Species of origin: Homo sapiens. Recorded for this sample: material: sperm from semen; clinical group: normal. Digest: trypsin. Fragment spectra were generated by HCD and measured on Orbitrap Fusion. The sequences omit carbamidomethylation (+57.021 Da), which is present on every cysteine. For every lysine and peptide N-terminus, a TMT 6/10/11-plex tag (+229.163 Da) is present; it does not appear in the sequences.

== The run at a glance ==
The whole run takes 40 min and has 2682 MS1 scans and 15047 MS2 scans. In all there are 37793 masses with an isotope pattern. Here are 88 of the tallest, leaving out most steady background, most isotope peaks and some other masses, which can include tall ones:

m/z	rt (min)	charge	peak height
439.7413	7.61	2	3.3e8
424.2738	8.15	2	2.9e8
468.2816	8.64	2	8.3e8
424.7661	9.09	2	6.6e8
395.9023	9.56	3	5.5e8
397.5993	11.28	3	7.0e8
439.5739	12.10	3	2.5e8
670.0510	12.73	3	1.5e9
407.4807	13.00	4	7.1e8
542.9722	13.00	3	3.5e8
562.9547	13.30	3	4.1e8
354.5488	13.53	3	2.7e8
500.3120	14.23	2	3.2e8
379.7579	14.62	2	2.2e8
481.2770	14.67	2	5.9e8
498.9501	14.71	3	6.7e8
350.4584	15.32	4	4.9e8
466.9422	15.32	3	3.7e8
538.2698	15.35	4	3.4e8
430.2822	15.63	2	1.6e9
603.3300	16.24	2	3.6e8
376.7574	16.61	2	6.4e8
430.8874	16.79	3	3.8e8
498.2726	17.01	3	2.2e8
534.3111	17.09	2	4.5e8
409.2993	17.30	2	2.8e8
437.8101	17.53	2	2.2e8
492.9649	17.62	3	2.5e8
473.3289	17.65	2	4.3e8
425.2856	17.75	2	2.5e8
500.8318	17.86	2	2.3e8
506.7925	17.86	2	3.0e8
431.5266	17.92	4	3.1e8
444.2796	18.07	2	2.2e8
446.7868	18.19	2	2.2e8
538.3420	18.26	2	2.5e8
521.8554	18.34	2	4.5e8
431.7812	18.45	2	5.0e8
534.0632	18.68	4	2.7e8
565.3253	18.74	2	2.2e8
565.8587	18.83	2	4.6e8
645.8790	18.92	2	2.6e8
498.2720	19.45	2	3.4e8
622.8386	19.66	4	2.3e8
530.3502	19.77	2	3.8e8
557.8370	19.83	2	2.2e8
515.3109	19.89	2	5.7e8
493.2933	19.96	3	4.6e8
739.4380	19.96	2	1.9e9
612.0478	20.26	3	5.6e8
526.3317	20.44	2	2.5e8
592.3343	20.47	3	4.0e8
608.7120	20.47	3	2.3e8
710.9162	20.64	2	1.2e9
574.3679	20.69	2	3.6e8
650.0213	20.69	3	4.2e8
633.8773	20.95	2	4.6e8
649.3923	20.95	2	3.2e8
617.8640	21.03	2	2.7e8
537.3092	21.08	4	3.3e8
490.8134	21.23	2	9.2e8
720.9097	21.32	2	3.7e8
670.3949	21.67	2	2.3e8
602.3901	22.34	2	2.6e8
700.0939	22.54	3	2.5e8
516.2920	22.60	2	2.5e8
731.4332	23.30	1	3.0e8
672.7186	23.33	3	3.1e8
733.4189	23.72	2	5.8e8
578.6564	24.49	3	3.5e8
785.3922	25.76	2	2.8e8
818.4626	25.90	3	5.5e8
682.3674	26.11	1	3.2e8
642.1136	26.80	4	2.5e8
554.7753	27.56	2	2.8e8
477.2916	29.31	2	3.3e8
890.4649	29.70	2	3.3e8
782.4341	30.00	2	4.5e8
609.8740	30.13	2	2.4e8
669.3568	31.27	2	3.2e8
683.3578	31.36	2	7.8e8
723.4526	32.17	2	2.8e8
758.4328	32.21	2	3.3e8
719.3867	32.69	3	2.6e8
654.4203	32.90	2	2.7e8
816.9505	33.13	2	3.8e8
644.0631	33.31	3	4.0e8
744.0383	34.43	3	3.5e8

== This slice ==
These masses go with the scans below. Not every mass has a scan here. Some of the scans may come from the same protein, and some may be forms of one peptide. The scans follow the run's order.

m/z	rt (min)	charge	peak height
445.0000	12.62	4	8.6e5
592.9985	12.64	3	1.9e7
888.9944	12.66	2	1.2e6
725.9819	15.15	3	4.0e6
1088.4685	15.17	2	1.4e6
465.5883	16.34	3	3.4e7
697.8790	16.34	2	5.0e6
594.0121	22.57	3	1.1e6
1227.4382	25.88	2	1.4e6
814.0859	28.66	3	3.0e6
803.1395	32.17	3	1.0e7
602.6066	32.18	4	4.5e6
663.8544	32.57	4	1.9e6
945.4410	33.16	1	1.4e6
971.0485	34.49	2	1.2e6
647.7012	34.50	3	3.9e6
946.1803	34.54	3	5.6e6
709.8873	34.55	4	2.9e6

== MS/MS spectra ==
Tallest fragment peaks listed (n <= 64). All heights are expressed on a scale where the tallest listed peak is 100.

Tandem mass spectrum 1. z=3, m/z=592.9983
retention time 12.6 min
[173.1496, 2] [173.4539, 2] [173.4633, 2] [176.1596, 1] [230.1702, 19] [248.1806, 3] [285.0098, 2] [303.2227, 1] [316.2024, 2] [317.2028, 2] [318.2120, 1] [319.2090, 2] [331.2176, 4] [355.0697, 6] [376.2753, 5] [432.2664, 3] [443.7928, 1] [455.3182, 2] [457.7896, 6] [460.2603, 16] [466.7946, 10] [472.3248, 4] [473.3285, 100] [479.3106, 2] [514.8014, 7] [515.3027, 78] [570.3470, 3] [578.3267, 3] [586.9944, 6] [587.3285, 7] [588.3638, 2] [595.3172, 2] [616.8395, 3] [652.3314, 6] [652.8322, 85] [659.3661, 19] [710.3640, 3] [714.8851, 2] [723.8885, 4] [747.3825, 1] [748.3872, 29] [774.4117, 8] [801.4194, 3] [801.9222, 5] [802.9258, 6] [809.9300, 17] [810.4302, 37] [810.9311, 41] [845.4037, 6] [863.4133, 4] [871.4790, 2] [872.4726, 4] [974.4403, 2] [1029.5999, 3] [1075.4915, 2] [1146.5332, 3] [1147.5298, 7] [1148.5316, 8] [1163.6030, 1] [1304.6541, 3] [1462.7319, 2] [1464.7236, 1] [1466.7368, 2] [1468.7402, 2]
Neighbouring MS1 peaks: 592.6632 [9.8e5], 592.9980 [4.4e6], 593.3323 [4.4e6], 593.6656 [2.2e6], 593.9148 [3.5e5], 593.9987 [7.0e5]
Candidate: TEPKN[Deamidated]CDPK [0.99]
Marked peaks:
y(2): 473.3285
b(7)^2: 652.8322
b(5)^2: 515.3027
y(4): 748.3872
y(7)^2: 659.3661
tag ion: 230.1702
b(2): 460.2603
p-18^3+i: 587.3285
b(4)^2: 457.7896
p-18^3: 586.9944
y(5)-18: 845.4037
y(1): 376.2753
b(1): 331.2176
y(5): 863.4133
y(8)^2: 723.8885
b(7): 1304.6541
a(2): 432.2664
y(3)-18: 570.3470
b(5): 1029.5999
b(6)^2: 595.3172
y(8)-18^2: 714.8851
y(2)-18: 455.3182
a(1): 303.2227

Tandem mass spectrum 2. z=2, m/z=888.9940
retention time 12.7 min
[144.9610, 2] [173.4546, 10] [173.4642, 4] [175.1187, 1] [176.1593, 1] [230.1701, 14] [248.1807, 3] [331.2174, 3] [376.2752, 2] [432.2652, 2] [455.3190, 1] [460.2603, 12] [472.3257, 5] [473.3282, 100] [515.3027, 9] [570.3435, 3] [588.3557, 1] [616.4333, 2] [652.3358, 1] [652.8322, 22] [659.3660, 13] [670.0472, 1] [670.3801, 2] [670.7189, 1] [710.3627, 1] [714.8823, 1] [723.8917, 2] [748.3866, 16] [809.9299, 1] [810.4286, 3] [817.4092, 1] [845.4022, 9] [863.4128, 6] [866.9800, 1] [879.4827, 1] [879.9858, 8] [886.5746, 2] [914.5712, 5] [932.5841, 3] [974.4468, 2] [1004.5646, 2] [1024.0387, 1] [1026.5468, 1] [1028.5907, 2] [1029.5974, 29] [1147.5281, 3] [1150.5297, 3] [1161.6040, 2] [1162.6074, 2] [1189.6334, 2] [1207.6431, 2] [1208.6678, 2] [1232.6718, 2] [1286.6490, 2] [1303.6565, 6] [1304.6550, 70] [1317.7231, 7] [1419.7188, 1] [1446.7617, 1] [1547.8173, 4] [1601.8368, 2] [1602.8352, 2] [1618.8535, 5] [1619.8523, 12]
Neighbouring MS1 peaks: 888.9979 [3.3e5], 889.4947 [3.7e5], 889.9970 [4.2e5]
The same neutral mass as scan 1, in a different charge state and at about the same time. Shared peaks include scan 1's b(7), b(7)^2, y(1), y(2), y(4), y(5), y(7)^2 and y(8)^2.
Candidate: TEPKN[Deamidated]CDPK [0.99]
Marked peaks:
y(2): 473.3282
b(7): 1304.6550
b(5): 1029.5974
b(7)^2: 652.8322
y(4): 748.3866
tag ion: 230.1701
y(7)^2: 659.3660
b(2): 460.2603
y(5)-18: 845.4022
b(5)^2: 515.3027
p-18^2: 879.9858
y(7): 1317.7231
y(5): 863.4128
b(4): 914.5712
y(3)-18: 570.3435
b(1): 331.2174
y(8)^2: 723.8917
y(1): 376.2752
b(7)-18: 1286.6490
a(2): 432.2652
a(4): 886.5746
b(6): 1189.6334
y(3): 588.3557
y(2)-18: 455.3190
y(8)-18^2: 714.8823
y(8): 1446.7617

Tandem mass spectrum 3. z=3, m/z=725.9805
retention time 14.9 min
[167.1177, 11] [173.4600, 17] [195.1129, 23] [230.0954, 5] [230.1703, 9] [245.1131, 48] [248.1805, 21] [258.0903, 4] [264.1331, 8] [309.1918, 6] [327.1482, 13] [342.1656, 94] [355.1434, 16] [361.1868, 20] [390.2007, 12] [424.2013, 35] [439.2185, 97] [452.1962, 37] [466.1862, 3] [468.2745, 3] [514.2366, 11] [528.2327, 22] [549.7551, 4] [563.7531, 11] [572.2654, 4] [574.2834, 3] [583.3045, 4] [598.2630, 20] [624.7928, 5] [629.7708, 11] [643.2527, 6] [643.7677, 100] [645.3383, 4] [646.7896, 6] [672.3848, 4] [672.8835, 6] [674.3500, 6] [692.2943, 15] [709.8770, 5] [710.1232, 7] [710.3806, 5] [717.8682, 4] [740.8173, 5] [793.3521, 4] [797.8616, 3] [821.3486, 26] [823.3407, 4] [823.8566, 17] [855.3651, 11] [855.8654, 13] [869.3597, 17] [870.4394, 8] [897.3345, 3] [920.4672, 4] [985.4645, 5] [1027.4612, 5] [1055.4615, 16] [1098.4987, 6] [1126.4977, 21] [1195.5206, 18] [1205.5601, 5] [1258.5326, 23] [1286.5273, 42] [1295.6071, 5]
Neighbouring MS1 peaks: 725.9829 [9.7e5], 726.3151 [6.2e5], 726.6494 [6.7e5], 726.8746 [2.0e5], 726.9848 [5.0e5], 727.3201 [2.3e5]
Candidate: CPSSCPHACPPPCPPPE [0.99]
Marked peaks:
b(9)^2: 643.7677
y(4): 439.2185
y(3): 342.1656
y(2): 245.1131
b(9): 1286.5273
int(CPPP): 452.1962
b(5): 821.3486
y(11): 1258.5326
int(PP): 195.1129
b(7)^2: 528.2327
b(8): 1126.4977
b(13)^2: 869.3597
int(CPP): 355.1434
b(7): 1055.4615
b(10)^2: 692.2943
b(1): 390.2007
b(8)^2: 563.7531
y(11)^2: 629.7708
int(PP-28): 167.1177
tag ion: 230.1703
a(8): 1098.4987
b(11)^2: 740.8173
a(7): 1027.4612
int(CP-28): 230.0954
y(7): 793.3521
int(CP): 258.0903
b(3): 574.2834
int(CPHA): 466.1862

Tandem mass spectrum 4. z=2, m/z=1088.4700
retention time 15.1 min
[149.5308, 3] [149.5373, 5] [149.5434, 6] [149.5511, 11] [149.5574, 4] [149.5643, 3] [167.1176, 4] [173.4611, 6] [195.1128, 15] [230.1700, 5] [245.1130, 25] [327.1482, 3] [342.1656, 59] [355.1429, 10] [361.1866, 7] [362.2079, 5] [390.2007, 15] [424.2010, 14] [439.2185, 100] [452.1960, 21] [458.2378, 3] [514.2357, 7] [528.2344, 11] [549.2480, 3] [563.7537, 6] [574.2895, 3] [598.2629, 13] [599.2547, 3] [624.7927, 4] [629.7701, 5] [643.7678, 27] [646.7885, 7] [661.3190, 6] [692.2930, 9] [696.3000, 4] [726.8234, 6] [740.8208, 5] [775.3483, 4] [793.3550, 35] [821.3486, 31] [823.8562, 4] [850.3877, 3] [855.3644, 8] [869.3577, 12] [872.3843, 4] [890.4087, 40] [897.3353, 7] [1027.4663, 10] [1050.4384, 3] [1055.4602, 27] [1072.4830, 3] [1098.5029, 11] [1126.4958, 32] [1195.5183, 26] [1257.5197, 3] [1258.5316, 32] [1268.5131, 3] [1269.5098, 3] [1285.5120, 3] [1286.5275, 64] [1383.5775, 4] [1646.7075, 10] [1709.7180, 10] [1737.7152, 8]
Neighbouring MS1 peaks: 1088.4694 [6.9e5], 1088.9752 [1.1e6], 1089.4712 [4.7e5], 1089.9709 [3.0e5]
Same neutral mass as scan 3, at another charge and at about the same time. Recurring here: scan 3's b(11)^2, b(13)^2, y(2), y(3), y(4), y(7), y(11) and y(11)^2.
Candidate: CPSSCPHACPPPCPPPE [0.99]
Marked peaks:
y(4): 439.2185
b(9): 1286.5275
y(3): 342.1656
y(8): 890.4087
y(7): 793.3550
b(8): 1126.4958
y(11): 1258.5316
b(5): 821.3486
b(7): 1055.4602
b(9)^2: 643.7678
y(2): 245.1130
int(CPPP): 452.1960
int(PP): 195.1128
b(1): 390.2007
b(13)^2: 869.3577
a(8): 1098.5029
int(CPP): 355.1429
a(7): 1027.4663
a(13): 1709.7180
b(10)^2: 692.2930
b(13): 1737.7152
b(8)^2: 563.7537
b(4): 661.3190
a(1): 362.2079
y(11)^2: 629.7701
b(11)^2: 740.8208
tag ion: 230.1700
int(PP-28): 167.1176
b(10): 1383.5775
y(6): 696.3000
y(7)-18: 775.3483
b(9)-18+i: 1269.5098
int(PPPCP): 549.2480
b(3): 574.2895
b(9)-18: 1268.5131
y(9): 1050.4384
y(5): 599.2547

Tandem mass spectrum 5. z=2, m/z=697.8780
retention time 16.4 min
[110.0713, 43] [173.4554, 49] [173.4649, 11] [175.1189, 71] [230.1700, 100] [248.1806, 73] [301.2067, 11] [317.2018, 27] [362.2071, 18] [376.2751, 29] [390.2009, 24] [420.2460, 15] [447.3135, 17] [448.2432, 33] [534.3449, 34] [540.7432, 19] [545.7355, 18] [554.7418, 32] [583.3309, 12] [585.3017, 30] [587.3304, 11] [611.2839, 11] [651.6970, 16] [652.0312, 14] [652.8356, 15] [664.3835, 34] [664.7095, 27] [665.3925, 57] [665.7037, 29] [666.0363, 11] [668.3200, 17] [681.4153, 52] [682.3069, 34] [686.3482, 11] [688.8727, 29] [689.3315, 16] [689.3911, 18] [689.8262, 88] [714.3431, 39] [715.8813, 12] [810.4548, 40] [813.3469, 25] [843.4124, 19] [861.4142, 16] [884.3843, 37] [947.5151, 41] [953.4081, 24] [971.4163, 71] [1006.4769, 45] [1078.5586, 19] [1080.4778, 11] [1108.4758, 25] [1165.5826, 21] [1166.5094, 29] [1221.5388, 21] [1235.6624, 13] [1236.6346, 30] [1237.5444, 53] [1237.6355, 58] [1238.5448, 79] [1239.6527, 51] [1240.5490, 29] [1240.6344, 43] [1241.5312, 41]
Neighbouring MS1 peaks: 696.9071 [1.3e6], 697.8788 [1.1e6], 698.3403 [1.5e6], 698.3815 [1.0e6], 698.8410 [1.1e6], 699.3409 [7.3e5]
Candidate: SMHEFSAK [0.99]
Marked peaks:
tag ion: 230.1700
y(4): 681.4153
imm H: 110.0713
y(6): 947.5151
y(5): 810.4548
b(4): 714.3431
y(3): 534.3449
y(4)-17: 664.3835
b(2): 448.2432
b(3): 585.3017
p-18^2: 688.8727
y(1): 376.2751
b(1): 317.2018
y(7): 1078.5586
y(2): 447.3135
b(5): 861.4142
a(2): 420.2460
a(4): 686.3482
Looks chimeric with: CYEMASHLR [z=2] - y(1) 175.1189, y(5) 583.3309, b(3) 682.3069, b(4) 813.3469, y(7) 843.4124, b(5) 884.3843, b(6) 971.4163, y(8) 1006.4769, b(7) 1108.4758

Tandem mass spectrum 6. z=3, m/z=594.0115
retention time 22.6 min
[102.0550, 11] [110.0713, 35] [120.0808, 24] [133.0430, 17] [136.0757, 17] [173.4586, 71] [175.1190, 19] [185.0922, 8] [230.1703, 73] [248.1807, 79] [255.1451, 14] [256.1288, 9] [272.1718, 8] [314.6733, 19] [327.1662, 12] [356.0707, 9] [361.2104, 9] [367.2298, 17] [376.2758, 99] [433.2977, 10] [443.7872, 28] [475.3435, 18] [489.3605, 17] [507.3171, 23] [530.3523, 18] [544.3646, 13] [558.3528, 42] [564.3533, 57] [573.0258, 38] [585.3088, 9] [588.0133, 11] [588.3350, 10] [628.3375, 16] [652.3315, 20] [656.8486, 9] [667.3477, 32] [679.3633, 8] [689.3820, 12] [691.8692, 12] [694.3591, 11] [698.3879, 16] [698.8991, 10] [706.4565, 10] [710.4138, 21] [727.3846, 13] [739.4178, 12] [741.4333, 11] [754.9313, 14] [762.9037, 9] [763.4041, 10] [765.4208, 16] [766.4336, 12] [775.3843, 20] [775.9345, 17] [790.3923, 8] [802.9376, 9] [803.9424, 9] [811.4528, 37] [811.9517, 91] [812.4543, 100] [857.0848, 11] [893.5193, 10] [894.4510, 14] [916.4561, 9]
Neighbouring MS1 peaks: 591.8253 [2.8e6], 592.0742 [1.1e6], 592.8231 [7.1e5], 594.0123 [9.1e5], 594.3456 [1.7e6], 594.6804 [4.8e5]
Candidate: MYQLESGKLPR [0.99]
Marked peaks:
tag ion: 230.1703
y(6)^2: 443.7872
y(10)^2: 710.4138
b(3): 652.3315
y(1): 175.1190
imm Y: 136.0757
b(4): 765.4208
b(8)^2: 698.3879
y(2)-17: 255.1451
b(9)^2: 754.9313
b(5): 894.4510
b(8)-18^2: 689.3820
p-18^3: 588.0133
imm E: 102.0550
p-17^3: 588.3350
b(1): 361.2104
y(2): 272.1718

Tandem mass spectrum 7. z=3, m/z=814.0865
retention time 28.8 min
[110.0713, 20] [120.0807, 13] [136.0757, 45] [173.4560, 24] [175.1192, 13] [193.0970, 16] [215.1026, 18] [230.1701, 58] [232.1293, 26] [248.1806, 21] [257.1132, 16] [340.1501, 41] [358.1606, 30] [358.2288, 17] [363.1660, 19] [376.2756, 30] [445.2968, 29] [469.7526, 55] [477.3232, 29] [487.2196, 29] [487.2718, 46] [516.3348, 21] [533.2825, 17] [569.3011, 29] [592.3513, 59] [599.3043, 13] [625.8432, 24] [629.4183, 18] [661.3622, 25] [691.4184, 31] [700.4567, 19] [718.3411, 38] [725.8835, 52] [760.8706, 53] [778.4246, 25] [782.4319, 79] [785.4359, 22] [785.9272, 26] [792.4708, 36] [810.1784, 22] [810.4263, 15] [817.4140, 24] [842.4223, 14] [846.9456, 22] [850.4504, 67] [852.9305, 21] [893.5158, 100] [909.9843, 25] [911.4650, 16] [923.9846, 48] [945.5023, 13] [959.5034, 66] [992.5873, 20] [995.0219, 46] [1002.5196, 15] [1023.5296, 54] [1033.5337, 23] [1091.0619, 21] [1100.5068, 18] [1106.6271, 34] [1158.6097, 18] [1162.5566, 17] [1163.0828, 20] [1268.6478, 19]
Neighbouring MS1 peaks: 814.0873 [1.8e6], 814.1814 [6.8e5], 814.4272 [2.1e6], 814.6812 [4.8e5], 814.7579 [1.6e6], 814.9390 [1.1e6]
Candidate: QEPGSNEEIKEFAAGYNV [0.99]
Marked peaks:
b(11)^2: 850.4504
b(13)^2: 959.5034
tag ion: 230.1701
b(15)^2: 1023.5296
b(12)^2: 923.9846
b(2): 487.2718
b(14)^2: 995.0219
imm Y: 136.0757
b(10)^2: 785.9272
y(2): 232.1293
int(AAGY): 363.1660
b(8): 1100.5068
y(2)-17: 215.1026
b(1): 358.2288
b(6): 842.4223
imm F: 120.0807

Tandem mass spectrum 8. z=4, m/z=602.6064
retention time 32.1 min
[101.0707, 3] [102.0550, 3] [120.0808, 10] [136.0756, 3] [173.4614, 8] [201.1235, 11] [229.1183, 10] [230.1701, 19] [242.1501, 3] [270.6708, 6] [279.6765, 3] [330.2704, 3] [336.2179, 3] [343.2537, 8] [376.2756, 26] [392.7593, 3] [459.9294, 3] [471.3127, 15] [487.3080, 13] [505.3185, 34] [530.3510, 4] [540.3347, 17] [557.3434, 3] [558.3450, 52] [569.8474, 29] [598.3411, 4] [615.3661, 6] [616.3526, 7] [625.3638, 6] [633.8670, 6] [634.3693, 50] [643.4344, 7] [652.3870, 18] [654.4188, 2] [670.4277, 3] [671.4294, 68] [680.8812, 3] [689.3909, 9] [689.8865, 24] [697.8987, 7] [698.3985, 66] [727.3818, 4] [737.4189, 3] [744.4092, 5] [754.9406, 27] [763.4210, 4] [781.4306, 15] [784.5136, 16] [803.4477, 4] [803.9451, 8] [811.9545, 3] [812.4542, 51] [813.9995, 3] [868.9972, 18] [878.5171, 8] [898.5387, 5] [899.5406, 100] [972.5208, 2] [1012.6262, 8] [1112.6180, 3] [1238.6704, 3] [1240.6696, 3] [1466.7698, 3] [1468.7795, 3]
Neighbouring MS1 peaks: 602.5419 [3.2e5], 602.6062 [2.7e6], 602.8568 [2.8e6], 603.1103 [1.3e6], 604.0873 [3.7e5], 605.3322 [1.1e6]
Candidate: IQSLLDIQEKEFEK [0.99]
Marked peaks:
b(6): 899.5406
b(4): 671.4294
y(7)^2: 698.3985
b(3): 558.3450
y(9)^2: 812.4542
y(6)^2: 634.3693
y(2): 505.3185
y(5)^2: 569.8474
y(8)^2: 754.9406
y(1): 376.2756
y(7)-17^2: 689.8865
tag ion: 230.1701
y(3): 652.3870
y(10)^2: 868.9972
b(3)-18: 540.3347
b(5): 784.5136
y(4): 781.4306
b(2): 471.3127
y(2)-18: 487.3080
int(SL): 201.1235
int(LD): 229.1183
imm F: 120.0808
y(7)-18^2: 689.3909
b(7): 1012.6262
y(9)-17^2: 803.9451
b(11)^2: 878.5171
b(1): 343.2537
a(4): 643.4344
int(EKE): 616.3526
int(QEK): 615.3661
y(6)-18^2: 625.3638
int(QEKE): 744.4092
y(9)-18^2: 803.4477
a(3): 530.3510
int(EKE-18): 598.3411
y(4)-18: 763.4210
b(10)^2: 813.9995
int(IQ): 242.1501
imm E: 102.0550
imm Q: 101.0707

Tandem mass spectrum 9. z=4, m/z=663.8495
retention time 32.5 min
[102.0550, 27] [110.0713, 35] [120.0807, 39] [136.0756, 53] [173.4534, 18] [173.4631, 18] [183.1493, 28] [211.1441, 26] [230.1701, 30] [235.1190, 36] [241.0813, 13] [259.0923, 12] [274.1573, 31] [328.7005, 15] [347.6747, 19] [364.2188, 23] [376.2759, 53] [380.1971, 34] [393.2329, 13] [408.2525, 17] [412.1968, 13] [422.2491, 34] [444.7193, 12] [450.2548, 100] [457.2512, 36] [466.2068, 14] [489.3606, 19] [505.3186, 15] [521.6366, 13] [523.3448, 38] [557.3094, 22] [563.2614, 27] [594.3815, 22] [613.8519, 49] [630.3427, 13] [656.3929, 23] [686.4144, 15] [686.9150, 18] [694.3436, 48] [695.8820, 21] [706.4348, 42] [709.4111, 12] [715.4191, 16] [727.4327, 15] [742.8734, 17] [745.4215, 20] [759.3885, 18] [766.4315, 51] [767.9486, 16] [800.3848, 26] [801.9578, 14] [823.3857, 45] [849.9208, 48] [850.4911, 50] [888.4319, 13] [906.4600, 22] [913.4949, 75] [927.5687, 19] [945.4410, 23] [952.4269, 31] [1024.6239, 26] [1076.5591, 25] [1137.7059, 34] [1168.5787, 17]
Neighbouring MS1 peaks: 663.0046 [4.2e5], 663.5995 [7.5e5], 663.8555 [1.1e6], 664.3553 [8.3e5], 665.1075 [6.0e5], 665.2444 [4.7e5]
Candidate: YGPM[Oxidation]EEPLVIEKDLPHYF selected as M+1 [0.99]
Marked peaks:
b(2): 450.2548
imm Y: 136.0756
y(12)^2: 850.4911
b(4): 694.3436
b(5): 823.3857
imm F: 120.0807
imm H: 110.0713
b(6): 952.4269
tag ion: 230.1701
imm E: 102.0550
y(4): 563.2614
y(9)^2: 695.8820
y(10)^2: 745.4215
b(5)-64: 759.3885
int(IEKD): 715.4191
y(11)^2: 801.9578
y(3): 466.2068
b(6)-64: 888.4319
b(1): 393.2329
b(4)-64: 630.3427

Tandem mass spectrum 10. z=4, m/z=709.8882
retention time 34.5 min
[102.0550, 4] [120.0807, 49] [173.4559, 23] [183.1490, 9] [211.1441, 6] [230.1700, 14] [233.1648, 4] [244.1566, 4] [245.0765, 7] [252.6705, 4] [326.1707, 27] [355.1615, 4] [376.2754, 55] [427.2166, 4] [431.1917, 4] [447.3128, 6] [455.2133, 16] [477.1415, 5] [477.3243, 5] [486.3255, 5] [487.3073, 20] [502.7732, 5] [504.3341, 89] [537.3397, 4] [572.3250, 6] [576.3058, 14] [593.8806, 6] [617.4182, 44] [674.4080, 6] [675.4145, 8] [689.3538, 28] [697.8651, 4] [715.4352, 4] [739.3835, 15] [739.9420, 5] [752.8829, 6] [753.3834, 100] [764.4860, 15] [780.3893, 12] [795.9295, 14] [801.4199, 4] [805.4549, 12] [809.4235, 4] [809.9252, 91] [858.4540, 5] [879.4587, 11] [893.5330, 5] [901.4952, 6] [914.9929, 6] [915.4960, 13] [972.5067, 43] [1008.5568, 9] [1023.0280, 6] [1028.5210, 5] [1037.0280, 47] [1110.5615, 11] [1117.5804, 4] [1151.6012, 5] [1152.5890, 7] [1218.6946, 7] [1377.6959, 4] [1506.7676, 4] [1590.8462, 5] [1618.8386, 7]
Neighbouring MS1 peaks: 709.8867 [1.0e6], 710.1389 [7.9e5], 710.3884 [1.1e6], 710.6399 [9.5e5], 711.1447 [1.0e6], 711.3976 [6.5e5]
Candidate: INDRFEFPEQLPLDEFLQK [0.99]
Marked peaks:
b(10)^2: 753.3834
b(11)^2: 809.9252
y(2): 504.3341
y(1): 376.2754
imm F: 120.0807
b(15)^2: 1037.0280
y(3): 617.4182
b(14)^2: 972.5067
b(9)^2: 689.3538
int(PLD): 326.1707
y(2)-17: 487.3073
int(PLDE): 455.2133
y(4): 764.4860
b(7)^2: 576.3058
tag ion: 230.1700
b(13)^2+i: 915.4960
b(16)^2: 1110.5615
y(6): 1008.5568
int(LP-28): 183.1490
b(11): 1618.8386
int(DE): 245.0765
y(8): 1218.6946
int(LP): 211.1441
b(13)^2: 914.9929
b(3): 572.3250
b(7): 1151.6012
b(6)^2: 502.7732
y(2)-18: 486.3255
b(12)^2: 858.4540
y(5): 893.5330
b(15)-17^2: 1028.5210
a(11): 1590.8462
y(2)^2: 252.6705
imm E: 102.0550
b(9): 1377.6959
y(2)-17^2: 244.1566
int(PEQ): 355.1615

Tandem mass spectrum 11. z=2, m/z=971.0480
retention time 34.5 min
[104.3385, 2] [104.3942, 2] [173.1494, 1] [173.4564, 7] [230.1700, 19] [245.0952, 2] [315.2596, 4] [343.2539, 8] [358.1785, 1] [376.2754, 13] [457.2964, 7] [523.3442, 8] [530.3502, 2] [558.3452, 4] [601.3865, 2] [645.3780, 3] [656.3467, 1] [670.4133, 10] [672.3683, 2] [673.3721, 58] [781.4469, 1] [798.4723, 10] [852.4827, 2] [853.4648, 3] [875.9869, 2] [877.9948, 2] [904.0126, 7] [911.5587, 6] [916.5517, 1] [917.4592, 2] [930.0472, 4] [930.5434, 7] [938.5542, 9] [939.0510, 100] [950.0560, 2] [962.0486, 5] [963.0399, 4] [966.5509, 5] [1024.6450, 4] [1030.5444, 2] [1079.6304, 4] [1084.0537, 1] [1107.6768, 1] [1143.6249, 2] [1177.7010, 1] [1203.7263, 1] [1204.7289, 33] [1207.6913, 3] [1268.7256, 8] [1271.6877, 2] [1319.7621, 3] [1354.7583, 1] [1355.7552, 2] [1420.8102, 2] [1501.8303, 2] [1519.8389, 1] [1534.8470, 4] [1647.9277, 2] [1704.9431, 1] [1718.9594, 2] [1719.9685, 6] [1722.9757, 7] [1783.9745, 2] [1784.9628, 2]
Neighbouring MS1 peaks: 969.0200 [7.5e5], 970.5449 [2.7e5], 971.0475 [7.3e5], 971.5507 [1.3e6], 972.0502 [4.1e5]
Candidate: LNTDPM[Oxidation]LLQFFK [0.99]
Marked peaks:
p-64^2: 939.0510
b(4): 673.3721
y(8)-64: 1204.7289
tag ion: 230.1700
y(1): 376.2754
y(3): 670.4133
y(4): 798.4723
y(8): 1268.7256
b(1): 343.2539
y(2): 523.3442
b(2): 457.2964
y(5): 911.5587
p-18^2: 962.0486
b(7)-64: 966.5509
a(1): 315.2596
b(8)-64: 1079.6304
b(3): 558.3452
y(11)-64: 1534.8470
y(6): 1024.6450
b(6)-64: 853.4648
b(9)-64: 1207.6913
a(4): 645.3780
y(9)-64: 1319.7621
b(7): 1030.5444
y(10)-64: 1420.8102
b(9): 1271.6877
b(6): 917.4592
a(3): 530.3502
b(8): 1143.6249
b(11)-64: 1501.8303
b(10)-64+i: 1355.7552
b(10)-64: 1354.7583
b(4)-17: 656.3467
y(7)-64: 1107.6768
int(PM[Oxidation]L): 358.1785
y(4)-17: 781.4469

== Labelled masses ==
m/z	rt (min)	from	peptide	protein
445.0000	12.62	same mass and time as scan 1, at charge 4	TEPKN[Deamidated]CDPK	LELP1
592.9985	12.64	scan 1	TEPKN[Deamidated]CDPK	LELP1
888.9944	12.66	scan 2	TEPKN[Deamidated]CDPK	LELP1
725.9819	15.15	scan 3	CPSSCPHACPPPCPPPE	LELP1
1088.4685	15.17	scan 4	CPSSCPHACPPPCPPPE	LELP1
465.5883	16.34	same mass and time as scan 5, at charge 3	SMHEFSAK	GPX4
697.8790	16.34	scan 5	SMHEFSAK	GPX4
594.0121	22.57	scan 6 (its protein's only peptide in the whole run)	MYQLESGKLPR	TBC1D7 (rests on one peptide)
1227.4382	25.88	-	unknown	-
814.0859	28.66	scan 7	QEPGSNEEIKEFAAGYNV	GPX4
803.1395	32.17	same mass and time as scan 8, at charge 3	IQSLLDIQEKEFEK	USP7
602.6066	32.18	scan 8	IQSLLDIQEKEFEK	USP7
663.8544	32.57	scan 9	YGPM[Oxidation]EEPLVIEKDLPHYF selected as M+1	GPX4
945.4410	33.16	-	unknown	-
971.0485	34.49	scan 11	LNTDPM[Oxidation]LLQFFK	USP7
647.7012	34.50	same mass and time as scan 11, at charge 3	LNTDPM[Oxidation]LLQFFK	USP7
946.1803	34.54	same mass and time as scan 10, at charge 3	INDRFEFPEQLPLDEFLQK	USP7
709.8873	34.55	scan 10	INDRFEFPEQLPLDEFLQK	USP7

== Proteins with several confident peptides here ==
- Scans 1, 2, 3 and 4: 2 peptides of Late cornified envelope-like proline-rich protein 1 (LELP1, Q5T871). These scans cover residues 14-22 and 82-98 of its 98 residues.
- Scans 5, 7 and 9: 3 peptides of Phospholipid hydroperoxide glutathione peroxidase GPX4 (GPX4, P36969). These scans cover residues 40-47, 108-125 and 180-197 of its 197 residues.
- Scans 8, 10 and 11: 3 peptides of Ubiquitin carboxyl-terminal hydrolase 7 (USP7, Q93009). These scans cover residues 421-439, 830-841 and 1024-1037 of its 1102 residues.